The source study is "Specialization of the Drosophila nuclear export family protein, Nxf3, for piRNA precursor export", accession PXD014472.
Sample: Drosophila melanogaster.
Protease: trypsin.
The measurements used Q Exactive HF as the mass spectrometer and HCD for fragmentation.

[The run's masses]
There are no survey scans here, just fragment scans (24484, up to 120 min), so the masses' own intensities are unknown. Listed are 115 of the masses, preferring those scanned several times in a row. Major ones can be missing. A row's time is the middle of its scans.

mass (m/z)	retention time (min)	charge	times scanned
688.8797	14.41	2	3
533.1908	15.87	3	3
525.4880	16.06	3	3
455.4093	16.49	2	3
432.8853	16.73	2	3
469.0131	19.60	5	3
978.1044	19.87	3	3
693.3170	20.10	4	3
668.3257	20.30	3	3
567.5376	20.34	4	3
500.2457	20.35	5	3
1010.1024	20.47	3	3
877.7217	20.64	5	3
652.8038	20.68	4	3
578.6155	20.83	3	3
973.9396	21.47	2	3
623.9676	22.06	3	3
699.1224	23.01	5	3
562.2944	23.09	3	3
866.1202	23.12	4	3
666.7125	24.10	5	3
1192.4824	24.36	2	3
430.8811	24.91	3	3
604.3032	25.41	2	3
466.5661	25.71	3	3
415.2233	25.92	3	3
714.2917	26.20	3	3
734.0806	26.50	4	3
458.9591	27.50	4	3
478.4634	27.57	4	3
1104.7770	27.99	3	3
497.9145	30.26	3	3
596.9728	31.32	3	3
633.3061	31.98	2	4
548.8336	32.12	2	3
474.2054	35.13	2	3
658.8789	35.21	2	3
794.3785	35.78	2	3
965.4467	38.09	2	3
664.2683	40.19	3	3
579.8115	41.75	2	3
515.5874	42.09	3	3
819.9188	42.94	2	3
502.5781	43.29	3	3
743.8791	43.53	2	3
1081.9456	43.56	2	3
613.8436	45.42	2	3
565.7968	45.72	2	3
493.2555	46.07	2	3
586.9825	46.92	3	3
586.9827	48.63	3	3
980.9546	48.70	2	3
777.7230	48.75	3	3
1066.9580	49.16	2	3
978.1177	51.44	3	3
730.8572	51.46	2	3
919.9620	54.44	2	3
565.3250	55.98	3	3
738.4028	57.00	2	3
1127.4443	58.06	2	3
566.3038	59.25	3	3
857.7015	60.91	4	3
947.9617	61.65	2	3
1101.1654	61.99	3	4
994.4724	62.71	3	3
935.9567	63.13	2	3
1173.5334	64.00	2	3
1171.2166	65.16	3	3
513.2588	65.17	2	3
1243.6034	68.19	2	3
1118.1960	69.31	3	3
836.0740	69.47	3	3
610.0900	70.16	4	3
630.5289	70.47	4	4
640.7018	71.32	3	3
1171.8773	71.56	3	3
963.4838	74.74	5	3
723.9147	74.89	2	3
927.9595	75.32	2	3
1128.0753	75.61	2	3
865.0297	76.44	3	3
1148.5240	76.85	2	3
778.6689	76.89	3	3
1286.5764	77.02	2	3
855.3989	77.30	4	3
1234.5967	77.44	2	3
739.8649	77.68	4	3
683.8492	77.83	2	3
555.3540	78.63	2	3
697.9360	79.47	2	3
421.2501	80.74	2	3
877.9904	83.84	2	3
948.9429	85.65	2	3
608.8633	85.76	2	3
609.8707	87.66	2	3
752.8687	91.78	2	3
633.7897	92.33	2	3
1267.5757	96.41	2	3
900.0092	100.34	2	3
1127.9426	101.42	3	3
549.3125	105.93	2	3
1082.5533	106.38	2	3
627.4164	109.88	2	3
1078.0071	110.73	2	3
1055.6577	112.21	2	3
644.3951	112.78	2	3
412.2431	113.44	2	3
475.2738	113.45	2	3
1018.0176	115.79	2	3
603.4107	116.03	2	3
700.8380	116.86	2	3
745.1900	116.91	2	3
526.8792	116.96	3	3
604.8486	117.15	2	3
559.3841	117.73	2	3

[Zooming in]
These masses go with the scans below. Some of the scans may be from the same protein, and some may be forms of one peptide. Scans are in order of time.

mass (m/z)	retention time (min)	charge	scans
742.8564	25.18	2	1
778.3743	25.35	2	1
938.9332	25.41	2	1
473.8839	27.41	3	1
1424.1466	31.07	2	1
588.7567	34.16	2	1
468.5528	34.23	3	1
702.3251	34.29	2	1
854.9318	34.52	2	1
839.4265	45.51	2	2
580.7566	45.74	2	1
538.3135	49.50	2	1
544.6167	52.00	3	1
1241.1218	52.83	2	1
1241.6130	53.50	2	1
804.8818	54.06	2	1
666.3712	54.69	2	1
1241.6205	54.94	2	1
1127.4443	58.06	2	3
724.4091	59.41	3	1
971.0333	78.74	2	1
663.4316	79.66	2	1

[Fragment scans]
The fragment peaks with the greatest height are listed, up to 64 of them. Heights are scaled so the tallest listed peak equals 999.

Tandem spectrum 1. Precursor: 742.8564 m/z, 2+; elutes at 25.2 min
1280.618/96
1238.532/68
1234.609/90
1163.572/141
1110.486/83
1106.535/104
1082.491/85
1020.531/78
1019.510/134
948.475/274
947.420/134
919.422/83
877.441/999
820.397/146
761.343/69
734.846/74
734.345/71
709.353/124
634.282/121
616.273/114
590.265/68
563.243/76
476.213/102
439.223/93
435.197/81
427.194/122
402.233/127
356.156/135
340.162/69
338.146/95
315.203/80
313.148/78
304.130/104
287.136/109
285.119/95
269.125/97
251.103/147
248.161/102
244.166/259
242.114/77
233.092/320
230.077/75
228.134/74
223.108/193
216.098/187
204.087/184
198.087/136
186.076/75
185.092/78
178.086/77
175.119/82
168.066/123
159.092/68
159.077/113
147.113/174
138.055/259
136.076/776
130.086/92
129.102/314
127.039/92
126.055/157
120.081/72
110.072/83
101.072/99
Suggested sequence: YSAGSAAPASGYSAPK
Estimated confidence: 99%
Matched peaks:
y1: 147.113
y2: 244.166
y3: 315.203
y4: 402.233
y7: 709.353
y9: 877.441
y9++: 439.223
y10: 948.475
y11: 1019.510
y12: 1106.535
y13: 1163.572
y14: 1234.609
b2: 251.103
y1-H2O: 129.102
y1-NH3: 130.086
b2-H2O: 233.092
b3-H2O: 304.130
b7-H2O: 590.265
a2: 223.108
parent-NH3++: 734.345
int(SA): 159.077
int(SAG-H2O): 198.087
int(SAG): 216.098
int(AGSA): 287.136
int(PASG): 313.148
int(PASGY): 476.213
int(PASGYS): 563.243
imm(Y): 136.076
parent-NH3++ isotope: 734.846

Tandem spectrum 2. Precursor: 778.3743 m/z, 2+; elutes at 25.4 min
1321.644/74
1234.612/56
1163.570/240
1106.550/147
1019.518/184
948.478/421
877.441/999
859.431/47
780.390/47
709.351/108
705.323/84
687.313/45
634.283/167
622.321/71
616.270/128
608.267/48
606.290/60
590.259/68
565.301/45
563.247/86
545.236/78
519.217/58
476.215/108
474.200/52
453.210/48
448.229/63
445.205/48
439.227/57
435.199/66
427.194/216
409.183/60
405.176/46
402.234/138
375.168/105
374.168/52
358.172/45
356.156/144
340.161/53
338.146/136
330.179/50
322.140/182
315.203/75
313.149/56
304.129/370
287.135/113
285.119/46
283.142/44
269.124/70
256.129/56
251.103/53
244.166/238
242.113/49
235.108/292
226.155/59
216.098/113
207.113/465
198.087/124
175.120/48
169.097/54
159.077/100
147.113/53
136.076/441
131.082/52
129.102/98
Against scan 1, this peptide measures about 71.04 Da heavier. The peaks in common include that scan's y7, y9, y9++, y10, y11, y12, y13 and y14. Moved by the same mass: scan 1's b2 to 322.140 (b3 here).
Suggested sequence: AYSAGSAAPASGYSAPK
Estimated confidence: 99%
Matched peaks:
y1: 147.113
y2: 244.166
y3: 315.203
y4: 402.234
y5: 565.301
y6: 622.321
y7: 709.351
y8: 780.390
y9: 877.441
y9++: 439.227
y10: 948.478
y11: 1019.518
y12: 1106.550
y13: 1163.570
y14: 1234.612
y15: 1321.644
b2: 235.108
b3: 322.140
b7: 608.267
y1-H2O: 129.102
y2-H2O: 226.155
y9-H2O: 859.431
b3-H2O: 304.129
b4-H2O: 375.168
b6-H2O: 519.217
b7-H2O: 590.259
a2: 207.113
int(SA-CO): 131.082
int(SA): 159.077
int(AP): 169.097
int(SAG-H2O): 198.087
int(SAG): 216.098
int(YS): 251.103
int(PAS): 256.129
int(AGSA): 287.135
int(PASG): 313.149
int(PASGY): 476.215
int(PASGYS): 563.247
imm(Y): 136.076

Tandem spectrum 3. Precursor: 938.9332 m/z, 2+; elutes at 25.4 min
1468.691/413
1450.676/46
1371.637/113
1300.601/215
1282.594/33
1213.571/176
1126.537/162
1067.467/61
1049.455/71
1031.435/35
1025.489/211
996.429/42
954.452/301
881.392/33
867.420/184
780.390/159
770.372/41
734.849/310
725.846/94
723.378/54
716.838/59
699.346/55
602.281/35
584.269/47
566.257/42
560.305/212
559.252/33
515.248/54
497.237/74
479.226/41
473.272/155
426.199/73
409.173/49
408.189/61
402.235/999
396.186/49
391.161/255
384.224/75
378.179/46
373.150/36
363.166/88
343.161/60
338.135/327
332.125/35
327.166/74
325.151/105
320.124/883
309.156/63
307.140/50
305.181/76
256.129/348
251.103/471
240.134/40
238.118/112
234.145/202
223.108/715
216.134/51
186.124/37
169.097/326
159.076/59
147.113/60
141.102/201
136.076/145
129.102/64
Suggested sequence: SYSAPASSTASSGYSAPASK
Estimated confidence: 99%
Matched peaks:
y1: 147.113
y2: 234.145
y3: 305.181
y4: 402.235
y5: 473.272
y6: 560.305
y8: 780.390
y9: 867.420
y10: 954.452
y11: 1025.489
y12: 1126.537
y13: 1213.571
y14: 1300.601
y15: 1371.637
y16: 1468.691
y16++: 734.849
y17++: 770.372
b2: 251.103
b3: 338.135
b4: 409.173
y1-H2O: 129.102
y2-H2O: 216.134
y4-H2O: 384.224
y14-H2O: 1282.594
y16-H2O: 1450.676
y16-H2O++: 725.846
b3-H2O: 320.124
b4-H2O: 391.161
b6-H2O: 559.252
a2: 223.108
int(AP-CO): 141.102
int(SA): 159.076
int(AP): 169.097
int(SAP-H2O): 238.118
int(APA): 240.134
int(SAP): 256.129
int(SAPA): 327.166
int(PASS): 343.161
int(PASSTA): 515.248
imm(Y): 136.076

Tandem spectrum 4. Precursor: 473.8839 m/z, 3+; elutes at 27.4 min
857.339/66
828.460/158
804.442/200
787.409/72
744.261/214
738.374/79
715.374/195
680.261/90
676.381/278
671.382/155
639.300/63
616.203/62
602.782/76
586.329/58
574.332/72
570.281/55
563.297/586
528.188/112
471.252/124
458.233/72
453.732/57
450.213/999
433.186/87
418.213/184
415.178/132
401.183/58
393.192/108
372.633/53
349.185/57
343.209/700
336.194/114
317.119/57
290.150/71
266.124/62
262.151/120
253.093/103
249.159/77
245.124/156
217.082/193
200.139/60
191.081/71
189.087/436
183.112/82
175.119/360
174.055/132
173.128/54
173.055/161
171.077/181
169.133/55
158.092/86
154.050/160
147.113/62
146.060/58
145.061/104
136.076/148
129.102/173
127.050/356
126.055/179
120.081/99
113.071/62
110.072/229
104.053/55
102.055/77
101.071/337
Suggested sequence: SEM[Oxidation]DHQILGM[Oxidation]AR
Estimated confidence: 99%
Matched peaks:
y1: 175.119
y3: 393.192
y4: 450.213
y5: 563.297
y6: 676.381
y7: 804.442
y8++: 471.252
b2: 217.082
b5: 616.203
b6: 744.261
b6++: 372.633
b7: 857.339
y1-NH3: 158.092
y4-NH3: 433.186
y7-NH3: 787.409
b6-CH4SO: 680.261
a2: 189.087
int(DH): 253.093
int(HQ): 266.124
int(M[Oxidation]DHQ): 528.188
imm(Q): 101.071
imm(E): 102.055
imm(M): 104.053
imm(H): 110.072

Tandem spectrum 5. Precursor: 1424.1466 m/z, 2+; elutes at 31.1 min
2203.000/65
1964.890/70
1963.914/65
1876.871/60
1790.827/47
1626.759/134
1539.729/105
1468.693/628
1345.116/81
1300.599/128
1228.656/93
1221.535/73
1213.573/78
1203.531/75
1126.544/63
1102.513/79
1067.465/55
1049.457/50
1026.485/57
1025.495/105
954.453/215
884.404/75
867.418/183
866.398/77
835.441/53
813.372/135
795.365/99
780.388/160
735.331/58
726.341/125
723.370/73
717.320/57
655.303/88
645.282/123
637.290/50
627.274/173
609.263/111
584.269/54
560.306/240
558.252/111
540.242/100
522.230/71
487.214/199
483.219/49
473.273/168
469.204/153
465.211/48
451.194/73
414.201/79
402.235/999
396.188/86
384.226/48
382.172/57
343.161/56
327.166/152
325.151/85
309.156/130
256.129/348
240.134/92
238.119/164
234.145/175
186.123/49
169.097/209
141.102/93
Compared with scan 3, the neutral mass is about 970.43 Da heavier. The peaks in common include scan 3's y8, y9, y10, y11, y12, y13, y14 and y16. Shifted by that mass: that scan's b2 to 1221.535 (b14 here).
Suggested sequence: SAPASSGSPAASSYSAPASSTASSGYSAPASK
Estimated confidence: 99%
Matched peaks:
y2: 234.145
y4: 402.235
y5: 473.273
y6: 560.306
y7: 723.370
y8: 780.388
y9: 867.418
y10: 954.453
y11: 1025.495
y12: 1126.544
y13: 1213.573
y14: 1300.599
y16: 1468.693
y17: 1539.729
y18: 1626.759
y20: 1876.871
y21: 1963.914
y24: 2203.000
y30++: 1345.116
b3: 256.129
b4: 327.166
b5: 414.201
b7: 558.252
b8: 645.282
b10: 813.372
b11: 884.404
b14: 1221.535
y4-H2O: 384.226
y16-NH3++: 726.341
b3-H2O: 238.119
b4-H2O: 309.156
b5-H2O: 396.188
b6-H2O: 483.219
b7-H2O: 540.242
b8-H2O: 627.274
b10-H2O: 795.365
b11-H2O: 866.398
b14-H2O: 1203.531
int(AP-CO): 141.102
int(AP): 169.097
int(APA): 240.134
int(PASS): 343.161
int(PASSGS): 487.214

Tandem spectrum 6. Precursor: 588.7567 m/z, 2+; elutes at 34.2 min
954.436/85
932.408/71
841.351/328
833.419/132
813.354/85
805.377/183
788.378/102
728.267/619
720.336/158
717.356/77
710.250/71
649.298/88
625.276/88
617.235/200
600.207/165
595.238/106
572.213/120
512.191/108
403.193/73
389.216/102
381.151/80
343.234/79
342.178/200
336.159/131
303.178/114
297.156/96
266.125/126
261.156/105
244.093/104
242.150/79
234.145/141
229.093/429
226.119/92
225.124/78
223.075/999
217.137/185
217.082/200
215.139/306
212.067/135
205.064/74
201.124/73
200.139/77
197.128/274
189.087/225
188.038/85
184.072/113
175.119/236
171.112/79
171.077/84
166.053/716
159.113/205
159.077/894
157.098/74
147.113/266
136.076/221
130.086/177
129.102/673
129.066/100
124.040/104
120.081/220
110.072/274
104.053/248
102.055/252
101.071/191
Suggested sequence: SEMDHQILGM[Oxidation]
Estimated confidence: 99%
Matched peaks:
y1: 166.053
y2: 223.075
y3: 336.159
b2: 217.082
b5: 600.207
b6: 728.267
b7: 841.351
b8: 954.436
y2-CH4SO: 159.077
y2-H2O: 205.064
b6-H2O: 710.250
a2: 189.087
a5: 572.213
a7: 813.354
int(DHQ): 381.151
int(MDHQ): 512.191
imm(Q): 101.071
imm(E): 102.055
imm(M): 104.053
imm(H): 110.072

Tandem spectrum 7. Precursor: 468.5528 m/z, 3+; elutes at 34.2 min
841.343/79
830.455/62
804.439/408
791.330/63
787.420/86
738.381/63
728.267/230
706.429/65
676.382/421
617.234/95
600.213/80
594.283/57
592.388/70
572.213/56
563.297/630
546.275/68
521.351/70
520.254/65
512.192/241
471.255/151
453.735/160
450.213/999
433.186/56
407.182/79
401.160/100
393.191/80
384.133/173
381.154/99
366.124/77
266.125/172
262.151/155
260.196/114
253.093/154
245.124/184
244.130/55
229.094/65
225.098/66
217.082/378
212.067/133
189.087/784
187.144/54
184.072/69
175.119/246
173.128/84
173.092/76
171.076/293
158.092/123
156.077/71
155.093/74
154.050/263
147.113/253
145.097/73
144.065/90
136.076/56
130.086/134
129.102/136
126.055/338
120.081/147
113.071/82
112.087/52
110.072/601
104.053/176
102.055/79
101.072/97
Compared with scan 4, this peptide measures about 15.99 Da lighter. The peaks in common include scan 4's b2, y1, y3, y4, y5, y6, y7 and y8++. Moved by the same mass: that scan's b5 to 600.213, b6 to 728.267, b7 to 841.343.
Suggested sequence: SEMDHQILGM[Oxidation]AR
Estimated confidence: 99%
Matched peaks:
y1: 175.119
y3: 393.191
y4: 450.213
y5: 563.297
y6: 676.382
y7: 804.439
y8++: 471.255
y10++: 594.283
b2: 217.082
b5: 600.213
b6: 728.267
b7: 841.343
y1-NH3: 158.092
y4-NH3: 433.186
y5-NH3: 546.275
y7-NH3: 787.420
y9-NH3++: 520.254
a2: 189.087
a5: 572.213
int(DH-CO): 225.098
int(DH): 253.093
int(HQ): 266.125
int(DHQ): 381.154
int(MDH): 384.133
int(MDHQ): 512.192
imm(Q): 101.072
imm(E): 102.055
imm(M): 104.053
imm(H): 110.072
imm(R-NH3): 112.087

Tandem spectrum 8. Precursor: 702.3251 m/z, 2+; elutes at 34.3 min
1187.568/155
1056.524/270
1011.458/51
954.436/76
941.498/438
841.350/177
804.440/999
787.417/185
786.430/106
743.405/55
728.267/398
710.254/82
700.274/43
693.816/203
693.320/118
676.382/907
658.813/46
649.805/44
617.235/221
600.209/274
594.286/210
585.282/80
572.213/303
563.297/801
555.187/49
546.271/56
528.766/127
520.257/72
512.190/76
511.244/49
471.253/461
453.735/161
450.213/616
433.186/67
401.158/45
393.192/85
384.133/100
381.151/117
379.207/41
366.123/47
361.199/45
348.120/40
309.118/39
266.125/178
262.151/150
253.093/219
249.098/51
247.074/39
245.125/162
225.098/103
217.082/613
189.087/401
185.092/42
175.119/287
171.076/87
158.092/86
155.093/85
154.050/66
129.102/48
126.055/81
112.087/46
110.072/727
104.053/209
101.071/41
Same neutral mass as scan 7, in a different charge state and at about the same time. The peaks in common include that scan's y1, y3, y4, y5, y6, y7, y8++ and y10++.
Suggested sequence: SEMDHQILGM[Oxidation]AR
Estimated confidence: 99%
Matched peaks:
y1: 175.119
y3: 393.192
y4: 450.213
y5: 563.297
y6: 676.382
y7: 804.440
y8: 941.498
y8++: 471.253
y9: 1056.524
y9++: 528.766
y10: 1187.568
y10++: 594.286
y11++: 658.813
b2: 217.082
b3: 348.120
b5: 600.209
b6: 728.267
b7: 841.350
b8: 954.436
b9: 1011.458
y1-NH3: 158.092
y4-NH3: 433.186
y5-NH3: 546.271
y7-NH3: 787.417
y9-NH3++: 520.257
y10-H2O++: 585.282
y11-H2O++: 649.805
b6-H2O: 710.254
a2: 189.087
a5: 572.213
a6: 700.274
parent-H2O++: 693.320
parent-NH3++: 693.816
int(DH-CO): 225.098
int(MD): 247.074
int(DH): 253.093
int(HQ): 266.125
int(HQI): 379.207
int(DHQ): 381.151
int(MDH): 384.133
int(MDHQ): 512.190
imm(Q): 101.071
imm(M): 104.053
imm(H): 110.072
imm(R-NH3): 112.087

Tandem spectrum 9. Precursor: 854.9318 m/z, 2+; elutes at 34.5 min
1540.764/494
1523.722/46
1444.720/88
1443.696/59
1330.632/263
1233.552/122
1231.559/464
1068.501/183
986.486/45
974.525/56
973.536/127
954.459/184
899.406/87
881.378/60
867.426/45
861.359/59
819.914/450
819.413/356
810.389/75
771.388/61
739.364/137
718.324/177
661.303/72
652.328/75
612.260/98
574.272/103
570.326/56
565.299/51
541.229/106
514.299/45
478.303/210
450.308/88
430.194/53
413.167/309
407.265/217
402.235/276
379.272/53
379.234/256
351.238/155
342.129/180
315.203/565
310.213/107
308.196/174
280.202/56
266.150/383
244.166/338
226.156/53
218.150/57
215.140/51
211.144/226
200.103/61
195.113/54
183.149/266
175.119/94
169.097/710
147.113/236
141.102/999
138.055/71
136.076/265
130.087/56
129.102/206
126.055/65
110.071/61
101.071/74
Suggested sequence: APPIVYNSQSSYSPAK
Estimated confidence: 99%
Matched peaks:
y1: 147.113
y2: 218.150
y3: 315.203
y4: 402.235
y5: 565.299
y6: 652.328
y7: 739.364
y8: 867.426
y9: 954.459
y10: 1068.501
y11: 1231.559
y12: 1330.632
y14: 1540.764
y15++: 819.413
b2: 169.097
b3: 266.150
b4: 379.234
b5: 478.303
y1-H2O: 129.102
y1-NH3: 130.087
a2: 141.102
a4: 351.238
a5: 450.308
int(PI-CO): 183.149
int(PP): 195.113
int(PI): 211.144
int(PPI): 308.196
int(PIV): 310.213
int(PPIV): 407.265
int(PPIVY): 570.326
imm(Q): 101.071
imm(Y): 136.076
y15++ isotope: 819.914

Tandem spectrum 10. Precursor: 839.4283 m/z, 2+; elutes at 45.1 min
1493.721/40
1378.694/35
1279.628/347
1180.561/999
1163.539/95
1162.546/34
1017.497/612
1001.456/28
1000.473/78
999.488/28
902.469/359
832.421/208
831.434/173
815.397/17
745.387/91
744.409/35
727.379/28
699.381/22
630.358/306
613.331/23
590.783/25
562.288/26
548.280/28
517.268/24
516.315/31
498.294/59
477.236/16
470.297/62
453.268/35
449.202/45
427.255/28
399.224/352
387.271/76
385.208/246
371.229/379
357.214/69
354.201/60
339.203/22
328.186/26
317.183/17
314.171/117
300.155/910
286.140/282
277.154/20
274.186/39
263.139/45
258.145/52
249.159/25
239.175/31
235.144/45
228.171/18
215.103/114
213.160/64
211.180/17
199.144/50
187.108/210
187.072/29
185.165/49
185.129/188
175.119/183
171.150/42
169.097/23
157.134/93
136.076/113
Suggested sequence: IADVVYN[Deamidated]ASNNELVR
Estimated confidence: 95%
Other contenders: IADVVYNASN[Deamidated]NELVR (prob. 5%)
Matched peaks, assuming the first:
y1: 175.119
y2: 274.186
y3: 387.271
y4: 516.315
y5: 630.358
y7: 831.434
y8: 902.469
y9: 1017.497
y10: 1180.561
y10++: 590.783
y11: 1279.628
y12: 1378.694
y13: 1493.721
b2: 185.129
b3: 300.155
b4: 399.224
b5: 498.294
b11: 1162.546
y5-NH3: 613.331
y6-NH3: 727.379
y9-H2O: 999.488
y9-NH3: 1000.473
y10-NH3: 1163.539
a2: 157.134
a4: 371.229
a5: 470.297
int(VV-CO): 171.150
int(LV-CO): 185.165
int(AD): 187.072
int(DV-CO): 187.108
int(VV): 199.144
int(LV): 213.160
int(DV): 215.103
int(VY-CO): 235.144
int(VY): 263.139
int(ADV): 286.140
int(DVV): 314.171
int(ADVV): 385.208
int(VYN[Deamidated]A): 449.202
int(DVVY): 477.236
imm(Y): 136.076

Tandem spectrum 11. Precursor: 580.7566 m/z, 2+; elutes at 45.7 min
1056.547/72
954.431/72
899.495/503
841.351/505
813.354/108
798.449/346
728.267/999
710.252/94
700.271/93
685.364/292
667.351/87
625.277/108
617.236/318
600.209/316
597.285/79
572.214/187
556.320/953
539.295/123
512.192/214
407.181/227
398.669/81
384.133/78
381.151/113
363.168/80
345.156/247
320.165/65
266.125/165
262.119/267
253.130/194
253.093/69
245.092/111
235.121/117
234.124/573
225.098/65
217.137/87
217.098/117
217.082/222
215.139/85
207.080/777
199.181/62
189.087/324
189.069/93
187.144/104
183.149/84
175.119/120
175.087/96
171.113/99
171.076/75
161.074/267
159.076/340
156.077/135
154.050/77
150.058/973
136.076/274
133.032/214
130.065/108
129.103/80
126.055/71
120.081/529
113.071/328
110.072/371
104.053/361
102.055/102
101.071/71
Against scan 6, the neutral mass is about 16.00 Da lighter. Shared peaks include scan 6's b2, b5, b6, b7 and b8. Shifted by that mass: that scan's y1 to 150.058, y2 to 207.080, y3 to 320.165.
Suggested sequence: SEMDHQILGM
Estimated confidence: 99%
Matched peaks:
y1: 150.058
y2: 207.080
y3: 320.165
b2: 217.082
b5: 600.209
b6: 728.267
b7: 841.351
b8: 954.431
y2-H2O: 189.069
b6-H2O: 710.252
a2: 189.087
a5: 572.214
a6: 700.271
a7: 813.354
int(DHQ): 381.151
int(MDH): 384.133
int(MDHQ): 512.192
imm(Q): 101.071
imm(E): 102.055
imm(M): 104.053
imm(H): 110.072

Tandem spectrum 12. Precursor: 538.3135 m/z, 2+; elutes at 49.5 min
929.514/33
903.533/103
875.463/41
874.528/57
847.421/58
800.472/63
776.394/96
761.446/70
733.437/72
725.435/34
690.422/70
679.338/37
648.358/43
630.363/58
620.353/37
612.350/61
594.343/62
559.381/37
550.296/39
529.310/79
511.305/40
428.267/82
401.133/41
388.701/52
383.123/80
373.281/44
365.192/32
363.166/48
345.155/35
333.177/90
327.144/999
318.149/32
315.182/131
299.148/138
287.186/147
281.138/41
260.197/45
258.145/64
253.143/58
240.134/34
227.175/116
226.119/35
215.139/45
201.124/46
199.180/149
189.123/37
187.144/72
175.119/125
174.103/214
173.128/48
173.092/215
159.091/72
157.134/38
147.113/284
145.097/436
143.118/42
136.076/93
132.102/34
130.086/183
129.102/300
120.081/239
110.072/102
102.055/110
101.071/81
Suggested sequence: AATVIQAVFR
Estimated confidence: 60%
Matched peaks:
y1: 175.119
y5: 620.353
y6: 733.437
b3-H2O: 226.119
parent-H2O++: 529.310
imm(Q): 101.071
imm(F): 120.081

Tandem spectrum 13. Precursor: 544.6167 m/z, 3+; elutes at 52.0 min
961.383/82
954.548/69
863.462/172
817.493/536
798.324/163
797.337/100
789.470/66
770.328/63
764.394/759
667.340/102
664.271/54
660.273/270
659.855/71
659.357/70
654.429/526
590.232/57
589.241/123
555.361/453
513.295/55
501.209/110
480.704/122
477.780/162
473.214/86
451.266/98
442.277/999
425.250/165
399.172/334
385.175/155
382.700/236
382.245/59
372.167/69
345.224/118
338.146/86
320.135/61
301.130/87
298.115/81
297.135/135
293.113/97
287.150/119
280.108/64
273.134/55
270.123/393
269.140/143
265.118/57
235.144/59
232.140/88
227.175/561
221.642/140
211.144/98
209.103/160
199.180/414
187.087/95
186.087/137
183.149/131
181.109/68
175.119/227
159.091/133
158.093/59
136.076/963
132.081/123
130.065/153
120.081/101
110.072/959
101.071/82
Suggested sequence: QWYEAHYVLPLGR
Estimated confidence: 99%
Matched peaks:
y1: 175.119
y2: 232.140
y3: 345.224
y4: 442.277
y4++: 221.642
y5: 555.361
y6: 654.429
y7: 817.493
y8: 954.548
y8++: 477.780
y9++: 513.295
y11++: 659.357
y1-NH3: 158.093
y4-NH3: 425.250
b2-H2O: 297.135
b2-NH3: 298.115
b4-H2O: 589.241
b5-H2O: 660.273
b6-H2O: 797.337
b6-NH3: 798.324
b6-H2O++: 399.172
b7-NH3: 961.383
b7-H2O++: 480.704
a1: 101.071
a2: 287.150
int(AH-CO): 181.109
int(LP-CO): 183.149
int(AH): 209.103
int(LP): 211.144
int(YE-CO): 265.118
int(HY-CO): 273.134
int(YE): 293.113
int(HY): 301.130
int(EAH-H2O): 320.135
int(EAH): 338.146
int(AHY): 372.167
int(YEAH): 501.209
imm(H): 110.072
imm(Y): 136.076
imm(W): 159.091
y11++ isotope: 659.855

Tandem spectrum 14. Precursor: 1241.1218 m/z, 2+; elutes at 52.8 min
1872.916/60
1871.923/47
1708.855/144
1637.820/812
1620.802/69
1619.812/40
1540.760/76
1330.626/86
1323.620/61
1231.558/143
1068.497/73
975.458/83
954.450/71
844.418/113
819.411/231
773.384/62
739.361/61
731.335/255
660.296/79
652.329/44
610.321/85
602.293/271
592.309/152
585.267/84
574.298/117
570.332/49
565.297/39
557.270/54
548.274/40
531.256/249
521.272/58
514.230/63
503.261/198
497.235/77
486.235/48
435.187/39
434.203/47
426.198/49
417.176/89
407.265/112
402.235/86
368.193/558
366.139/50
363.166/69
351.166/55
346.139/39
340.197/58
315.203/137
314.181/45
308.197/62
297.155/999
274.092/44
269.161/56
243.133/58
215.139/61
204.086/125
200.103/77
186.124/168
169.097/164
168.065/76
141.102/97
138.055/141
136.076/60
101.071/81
Compared with scan 9, this peptide measures about 772.38 Da heavier. The peaks in common include that scan's y6, y7, y9, y10, y11, y12, y14 and y15++.
Suggested sequence: EIPAQAYAPPIVYNSQSSYSPAK
Estimated confidence: 99%
Matched peaks:
y3: 315.203
y4: 402.235
y5: 565.297
y6: 652.329
y7: 739.361
y9: 954.450
y10: 1068.497
y11: 1231.558
y12: 1330.626
y14: 1540.760
y15: 1637.820
y15++: 819.411
y16: 1708.855
y17: 1871.923
b2: 243.133
b6: 610.321
b7: 773.384
b8: 844.418
y5-NH3: 548.274
y15-H2O: 1619.812
y15-NH3: 1620.802
b5-H2O: 521.272
b6-H2O: 592.309
a2: 215.139
int(PAQ): 297.155
int(PPI): 308.197
int(QAY): 363.166
int(PAQA): 368.193
int(PPIV): 407.265
int(AQAY): 434.203
int(SYSP): 435.187
int(PAQAY): 531.256
int(PPIVY): 570.332
int(PAQAYA): 602.293
imm(Q): 101.071
imm(Y): 136.076
y17 isotope: 1872.916

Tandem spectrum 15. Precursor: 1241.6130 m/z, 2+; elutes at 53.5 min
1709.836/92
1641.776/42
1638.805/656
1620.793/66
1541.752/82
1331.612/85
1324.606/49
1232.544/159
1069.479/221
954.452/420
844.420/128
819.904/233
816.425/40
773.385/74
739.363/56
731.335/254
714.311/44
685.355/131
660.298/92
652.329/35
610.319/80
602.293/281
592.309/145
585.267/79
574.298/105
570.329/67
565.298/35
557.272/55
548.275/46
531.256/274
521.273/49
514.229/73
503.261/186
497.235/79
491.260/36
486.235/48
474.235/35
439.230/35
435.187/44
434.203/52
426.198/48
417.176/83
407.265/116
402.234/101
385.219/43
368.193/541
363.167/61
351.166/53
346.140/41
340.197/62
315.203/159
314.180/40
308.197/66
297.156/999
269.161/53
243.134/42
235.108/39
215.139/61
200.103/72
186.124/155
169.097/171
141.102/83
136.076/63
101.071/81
Compared with scan 14, the neutral mass is about 0.98 Da heavier. Shared peaks include that scan's b7, b8, y3, y4, y5, y6, y7 and y9. Shifted by that mass: that scan's y10 to 1069.479, y11 to 1232.544, y12 to 1331.612, y14 to 1541.752, y15 to 1638.805.
Suggested sequence: EIPAQAYAPPIVYN[Deamidated]SQSSYSPAK
Estimated confidence: 99%
Matched peaks:
y3: 315.203
y4: 402.234
y5: 565.298
y6: 652.329
y7: 739.363
y9: 954.452
y10: 1069.479
y11: 1232.544
y12: 1331.612
y14: 1541.752
y15: 1638.805
y15++: 819.904
y16: 1709.836
b2: 243.134
b6: 610.319
b7: 773.385
b8: 844.420
y5-NH3: 548.275
y15-H2O: 1620.793
b5-H2O: 521.273
b6-H2O: 592.309
a2: 215.139
a8: 816.425
int(PAQ): 297.156
int(PPI): 308.197
int(QAY): 363.167
int(PAQA): 368.193
int(PPIV): 407.265
int(AQAY): 434.203
int(SYSP): 435.187
int(PAQAY): 531.256
int(PPIVY): 570.329
int(PAQAYA): 602.293
int(PPIVYN[Deamidated]): 685.355
imm(Q): 101.071
imm(Y): 136.076

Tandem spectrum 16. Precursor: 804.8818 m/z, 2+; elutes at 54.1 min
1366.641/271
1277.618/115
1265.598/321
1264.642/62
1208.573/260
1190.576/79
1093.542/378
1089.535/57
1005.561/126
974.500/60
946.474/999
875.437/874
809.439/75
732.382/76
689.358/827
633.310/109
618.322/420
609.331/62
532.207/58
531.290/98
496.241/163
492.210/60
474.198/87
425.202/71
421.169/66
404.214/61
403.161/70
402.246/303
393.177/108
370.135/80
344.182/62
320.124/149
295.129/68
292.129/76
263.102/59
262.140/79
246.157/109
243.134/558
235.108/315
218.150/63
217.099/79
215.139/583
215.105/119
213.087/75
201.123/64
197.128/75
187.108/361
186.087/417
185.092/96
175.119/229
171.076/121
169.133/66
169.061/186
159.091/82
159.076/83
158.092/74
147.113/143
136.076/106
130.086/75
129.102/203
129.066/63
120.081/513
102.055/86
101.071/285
Suggested sequence: LETGN[Deamidated]FAWASEGVAR
Estimated confidence: 90%
Matched peaks:
y1: 175.119
y2: 246.157
y4: 402.246
y5: 531.290
y6: 618.322
y7: 689.358
y8: 875.437
y9: 946.474
y10: 1093.542
y11: 1208.573
y12: 1265.598
y13: 1366.641
b2: 243.134
b3: 344.182
y1-NH3: 158.092
a2: 215.139
int(TG): 159.076
int(N[Deamidated]F-CO): 235.108
int(N[Deamidated]F): 263.102
int(GN[Deamidated]F): 320.124
int(WASE): 474.198
imm(E): 102.055
imm(F): 120.081
imm(W): 159.091

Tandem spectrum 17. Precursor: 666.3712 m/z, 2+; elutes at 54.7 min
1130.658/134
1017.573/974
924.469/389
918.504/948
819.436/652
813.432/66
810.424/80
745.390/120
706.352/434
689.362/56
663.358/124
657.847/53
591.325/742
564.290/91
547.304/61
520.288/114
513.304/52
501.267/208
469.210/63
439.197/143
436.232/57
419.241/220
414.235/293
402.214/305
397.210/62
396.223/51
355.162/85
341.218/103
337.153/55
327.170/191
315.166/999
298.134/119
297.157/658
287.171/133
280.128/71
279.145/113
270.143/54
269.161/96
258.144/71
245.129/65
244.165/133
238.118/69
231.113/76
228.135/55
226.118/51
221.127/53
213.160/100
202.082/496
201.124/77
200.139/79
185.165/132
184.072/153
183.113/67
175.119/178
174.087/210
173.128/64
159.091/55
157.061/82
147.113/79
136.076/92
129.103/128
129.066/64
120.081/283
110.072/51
Suggested sequence: NSIVVIDATPFR
Estimated confidence: 99%
Matched peaks:
y1: 175.119
y3: 419.241
y4: 520.288
y5: 591.325
y6: 706.352
y7: 819.436
y8: 918.504
y9: 1017.573
y10: 1130.658
b2: 202.082
b3: 315.166
b4: 414.235
b5: 513.304
y3-NH3: 402.214
b2-H2O: 184.072
b3-H2O: 297.157
b4-H2O: 396.223
b4-NH3: 397.210
a2: 174.087
a3: 287.171
int(SI-CO): 173.128
int(SI-H2O): 183.113
int(IV-CO): 185.165
int(SI): 201.124
int(IV): 213.160
int(PF): 245.129
int(ATP): 270.143
imm(F): 120.081

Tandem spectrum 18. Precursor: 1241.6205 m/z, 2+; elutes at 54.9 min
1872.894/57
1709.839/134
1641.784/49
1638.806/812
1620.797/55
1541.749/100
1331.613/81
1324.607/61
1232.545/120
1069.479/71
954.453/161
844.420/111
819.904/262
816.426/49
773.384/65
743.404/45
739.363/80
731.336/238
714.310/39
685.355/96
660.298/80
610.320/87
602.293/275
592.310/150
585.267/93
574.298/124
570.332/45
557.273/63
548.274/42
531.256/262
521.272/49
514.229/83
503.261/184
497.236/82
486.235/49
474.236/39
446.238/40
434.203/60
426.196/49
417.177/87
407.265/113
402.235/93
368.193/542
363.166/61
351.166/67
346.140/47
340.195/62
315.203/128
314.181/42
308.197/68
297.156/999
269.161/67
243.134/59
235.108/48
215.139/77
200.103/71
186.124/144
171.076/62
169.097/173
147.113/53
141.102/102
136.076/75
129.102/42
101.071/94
The same precursor as scan 15. The peaks in common include scan 15's y9, y10, y11, y12, y14, y15, y15++ and y16.
Suggested sequence: EIPAQAYAPPIVYN[Deamidated]SQSSYSPAK
Estimated confidence: 99%
Matched peaks:
y1: 147.113
y3: 315.203
y4: 402.235
y7: 739.363
y9: 954.453
y10: 1069.479
y11: 1232.545
y12: 1331.613
y14: 1541.749
y15: 1638.806
y15++: 819.904
y16: 1709.839
y17: 1872.894
b2: 243.134
b6: 610.320
b7: 773.384
b8: 844.420
y1-H2O: 129.102
y5-NH3: 548.274
y15-H2O: 1620.797
b5-H2O: 521.272
b6-H2O: 592.310
a2: 215.139
a8: 816.426
int(PAQ): 297.156
int(PPI): 308.197
int(QAY): 363.166
int(PAQA): 368.193
int(PPIV): 407.265
int(AQAY): 434.203
int(PAQAY): 531.256
int(PPIVY): 570.332
int(PAQAYA): 602.293
int(PPIVYN[Deamidated]): 685.355
imm(Q): 101.071
imm(Y): 136.076

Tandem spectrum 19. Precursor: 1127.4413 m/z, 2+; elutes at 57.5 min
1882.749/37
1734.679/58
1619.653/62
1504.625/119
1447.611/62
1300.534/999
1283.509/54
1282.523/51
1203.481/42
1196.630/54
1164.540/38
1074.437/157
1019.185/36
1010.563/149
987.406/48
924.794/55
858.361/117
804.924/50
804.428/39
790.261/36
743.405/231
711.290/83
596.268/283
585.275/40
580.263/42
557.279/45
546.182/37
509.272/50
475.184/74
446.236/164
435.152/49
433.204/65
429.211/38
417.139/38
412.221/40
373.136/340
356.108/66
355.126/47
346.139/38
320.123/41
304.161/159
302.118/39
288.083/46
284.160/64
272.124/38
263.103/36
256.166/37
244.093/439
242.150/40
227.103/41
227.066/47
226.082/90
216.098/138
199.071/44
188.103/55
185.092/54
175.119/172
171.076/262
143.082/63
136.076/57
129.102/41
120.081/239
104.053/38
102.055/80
Suggested sequence: NEEFDDGFPESEFDYEER
Estimated confidence: 99%
Matched peaks:
y1: 175.119
y2: 304.161
y3: 433.204
y4: 596.268
y5: 711.290
y6: 858.361
y7: 987.406
y8: 1074.437
y9: 1203.481
y10: 1300.534
y11: 1447.611
y12: 1504.625
y13: 1619.653
y14: 1734.679
b2: 244.093
b3: 373.136
y10-H2O: 1282.523
y10-NH3: 1283.509
b2-H2O: 226.082
b2-NH3: 227.066
b3-H2O: 355.126
b3-NH3: 356.108
b7-NH3: 790.261
a2: 216.098
int(PE): 227.103
int(FD): 263.103
int(DDG): 288.083
int(DGF): 320.123
int(FDDG): 435.152
imm(E): 102.055
imm(F): 120.081
imm(Y): 136.076

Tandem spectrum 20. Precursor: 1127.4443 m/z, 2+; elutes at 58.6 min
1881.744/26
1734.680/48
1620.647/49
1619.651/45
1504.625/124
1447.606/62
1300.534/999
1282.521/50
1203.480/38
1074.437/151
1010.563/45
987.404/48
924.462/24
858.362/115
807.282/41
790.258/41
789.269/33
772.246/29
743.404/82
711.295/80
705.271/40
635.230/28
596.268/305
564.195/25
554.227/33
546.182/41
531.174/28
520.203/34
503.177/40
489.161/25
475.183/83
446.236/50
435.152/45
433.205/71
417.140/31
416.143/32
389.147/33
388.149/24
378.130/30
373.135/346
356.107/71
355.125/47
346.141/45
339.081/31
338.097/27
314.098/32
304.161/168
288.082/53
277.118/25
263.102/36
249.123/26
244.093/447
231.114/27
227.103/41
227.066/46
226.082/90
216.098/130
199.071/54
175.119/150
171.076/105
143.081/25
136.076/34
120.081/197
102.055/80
The same precursor as scan 19. Shared peaks include that scan's y7, y8, y9, y10, y11, y12, y13 and y14.
Suggested sequence: NEEFDDGFPESEFDYEER
Estimated confidence: 99%
Matched peaks:
y1: 175.119
y2: 304.161
y3: 433.205
y4: 596.268
y5: 711.295
y6: 858.362
y7: 987.404
y8: 1074.437
y9: 1203.480
y10: 1300.534
y11: 1447.606
y12: 1504.625
y13: 1619.651
y14: 1734.680
y15: 1881.744
b2: 244.093
b3: 373.135
b4: 520.203
b5: 635.230
b7: 807.282
y10-H2O: 1282.521
b2-H2O: 226.082
b2-NH3: 227.066
b3-H2O: 355.125
b3-NH3: 356.107
b4-NH3: 503.177
b7-H2O: 789.269
b7-NH3: 790.258
a2: 216.098
int(PE): 227.103
int(EF-CO): 249.123
int(FD): 263.102
int(EF): 277.118
int(DDG): 288.082
int(FDD): 378.130
int(FDDG): 435.152
int(PESEFD): 705.271
imm(E): 102.055
imm(F): 120.081
imm(Y): 136.076
y13 isotope: 1620.647

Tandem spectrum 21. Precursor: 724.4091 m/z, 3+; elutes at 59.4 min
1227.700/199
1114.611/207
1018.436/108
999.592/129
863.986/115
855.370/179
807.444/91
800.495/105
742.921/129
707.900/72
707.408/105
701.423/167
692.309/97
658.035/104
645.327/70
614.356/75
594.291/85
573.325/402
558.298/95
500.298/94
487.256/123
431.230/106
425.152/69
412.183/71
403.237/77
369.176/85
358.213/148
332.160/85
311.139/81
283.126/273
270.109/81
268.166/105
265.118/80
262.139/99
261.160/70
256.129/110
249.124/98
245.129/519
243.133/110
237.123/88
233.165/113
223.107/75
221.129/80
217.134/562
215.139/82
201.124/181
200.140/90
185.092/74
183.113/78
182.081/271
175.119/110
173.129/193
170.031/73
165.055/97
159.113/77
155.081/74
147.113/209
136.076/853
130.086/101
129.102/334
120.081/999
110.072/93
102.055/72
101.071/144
Suggested sequence: ISPFLEASVIDAQVKPTLDK
Estimated confidence: 99%
Matched peaks:
y1: 147.113
y2: 262.139
y5: 573.325
y6: 701.423
y7: 800.495
y9: 999.592
y9++: 500.298
y10: 1114.611
y11: 1227.700
y11++: 614.356
y13++: 707.408
y14++: 742.921
y15++: 807.444
y16++: 863.986
b2: 201.124
y1-H2O: 129.102
y1-NH3: 130.086
b2-H2O: 183.113
a2: 173.129
int(SPF): 332.160
int(PFL): 358.213
int(PFLE): 487.256
int(PFLEA): 558.298
int(PFLEAS): 645.327
imm(Q): 101.071
imm(E): 102.055
imm(F): 120.081

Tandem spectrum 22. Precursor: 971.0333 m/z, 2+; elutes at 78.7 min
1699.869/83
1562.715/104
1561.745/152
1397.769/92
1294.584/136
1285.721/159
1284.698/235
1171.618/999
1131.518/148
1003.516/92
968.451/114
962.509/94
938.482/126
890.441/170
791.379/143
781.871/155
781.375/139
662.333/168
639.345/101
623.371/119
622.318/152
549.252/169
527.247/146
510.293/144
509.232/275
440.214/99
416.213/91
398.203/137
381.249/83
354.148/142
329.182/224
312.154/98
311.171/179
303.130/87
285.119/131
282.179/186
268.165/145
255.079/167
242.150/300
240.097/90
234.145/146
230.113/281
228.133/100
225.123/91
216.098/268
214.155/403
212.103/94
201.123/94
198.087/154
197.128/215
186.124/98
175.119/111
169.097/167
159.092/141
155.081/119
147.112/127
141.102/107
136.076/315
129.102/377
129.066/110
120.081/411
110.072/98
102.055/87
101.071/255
Suggested sequence: QLSQSLLPAIVELAEDSK
Estimated confidence: 99%
Matched peaks:
y1: 147.112
y2: 234.145
y5: 549.252
y6: 662.333
y7: 791.379
y8: 890.441
y9: 1003.516
y11: 1171.618
y12: 1284.698
y13: 1397.769
b2: 242.150
b3: 329.182
y1-H2O: 129.102
b2-NH3: 225.123
b3-H2O: 311.171
b3-NH3: 312.154
b4-NH3: 440.214
b5-NH3: 527.247
b6-H2O: 639.345
a1: 101.071
a2: 214.155
parent-NH3++: 962.509
int(LPA): 282.179
int(SQS-H2O): 285.119
int(SQS): 303.130
int(PAIV): 381.249
int(LSQS): 416.213
int(PAIVE): 510.293
int(PAIVEL): 623.371
imm(E): 102.055

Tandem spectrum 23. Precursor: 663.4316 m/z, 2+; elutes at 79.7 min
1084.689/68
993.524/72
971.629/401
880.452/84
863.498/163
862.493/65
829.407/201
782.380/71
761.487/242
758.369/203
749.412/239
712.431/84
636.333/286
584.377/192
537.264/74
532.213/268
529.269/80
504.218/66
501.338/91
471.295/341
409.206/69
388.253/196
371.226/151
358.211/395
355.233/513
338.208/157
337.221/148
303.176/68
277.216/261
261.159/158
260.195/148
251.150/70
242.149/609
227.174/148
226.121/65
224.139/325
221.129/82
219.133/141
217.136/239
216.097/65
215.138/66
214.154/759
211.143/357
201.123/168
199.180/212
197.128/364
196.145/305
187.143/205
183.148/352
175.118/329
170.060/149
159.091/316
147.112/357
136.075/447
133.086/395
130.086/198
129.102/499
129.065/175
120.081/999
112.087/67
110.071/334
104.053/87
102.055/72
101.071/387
Suggested sequence: QLLPLFLIQLK
Estimated confidence: 99%
Matched peaks:
y1: 147.112
y2: 260.195
y3: 388.253
y4: 501.338
y6: 761.487
y8: 971.629
b2: 242.149
b3: 355.233
b6: 712.431
y1-H2O: 129.102
y1-NH3: 130.086
y3-NH3: 371.226
b2-H2O: 224.139
b3-H2O: 337.221
b3-NH3: 338.208
a1: 101.071
a2: 214.154
int(PLF): 358.211
int(LPLF): 471.295
int(PLFLI): 584.377
imm(F): 120.081

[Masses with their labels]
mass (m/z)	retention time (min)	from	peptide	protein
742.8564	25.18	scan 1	YSAGSAAPASGYSAPK	Vml
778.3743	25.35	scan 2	AYSAGSAAPASGYSAPK	Vml
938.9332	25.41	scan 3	SYSAPASSTASSGYSAPASK	Vml
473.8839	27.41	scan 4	SEM[Oxidation]DHQILGM[Oxidation]AR	Vml
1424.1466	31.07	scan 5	SAPASSGSPAASSYSAPASSTASSGYSAPASK	Vml
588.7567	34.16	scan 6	SEMDHQILGM[Oxidation]	Vml
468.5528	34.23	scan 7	SEMDHQILGM[Oxidation]AR	Vml
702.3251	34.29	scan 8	SEMDHQILGM[Oxidation]AR	Vml
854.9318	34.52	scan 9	APPIVYNSQSSYSPAK	Vml
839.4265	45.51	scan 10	IADVVYN[Deamidated]ASNNELVR (site uncertain)	RpS8
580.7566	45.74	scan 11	SEMDHQILGM	Vml
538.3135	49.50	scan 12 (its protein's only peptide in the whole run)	AATVIQAVFR (uncertain)	asp, if the peptide is right (rests on one peptide)
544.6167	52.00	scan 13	QWYEAHYVLPLGR	RpS8
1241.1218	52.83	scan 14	EIPAQAYAPPIVYNSQSSYSPAK	Vml
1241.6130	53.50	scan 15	EIPAQAYAPPIVYN[Deamidated]SQSSYSPAK	Vml
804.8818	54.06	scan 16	LETGN[Deamidated]FAWASEGVAR	RpS8
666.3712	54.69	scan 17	NSIVVIDATPFR	RpS8
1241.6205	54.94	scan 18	EIPAQAYAPPIVYN[Deamidated]SQSSYSPAK	Vml
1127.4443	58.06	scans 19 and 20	NEEFDDGFPESEFDYEER	Vml
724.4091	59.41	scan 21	ISPFLEASVIDAQVKPTLDK	Pp2A-29B
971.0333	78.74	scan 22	QLSQSLLPAIVELAEDSK	Pp2A-29B
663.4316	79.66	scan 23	QLLPLFLIQLK	Pp2A-29B

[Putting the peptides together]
- Scans 1, 2, 3, 4, 5, 6, 7, 8, 9, 11, 14, 15, 18, 19 and 20: 9 peptides of Vitelline membrane-like protein (Vml, A8JUV4). These scans cover residues 27-44, 48-70, 460-476, 482-513 and 520-531 of its 578 residues.
- Scans 10, 13, 16 and 17: 4 peptides of Small ribosomal subunit protein eS8 (RpS8, Q8MLY8). These scans cover residues 60-74, 78-92 and 99-123 of its 208 residues.
- Scans 21, 22 and 23: 3 peptides of Serine/threonine-protein phosphatase PP2A 65 kDa regulatory subunit (Pp2A-29B, P36179). These scans cover residues 366-376, 401-418 and 549-568 of its 591 residues.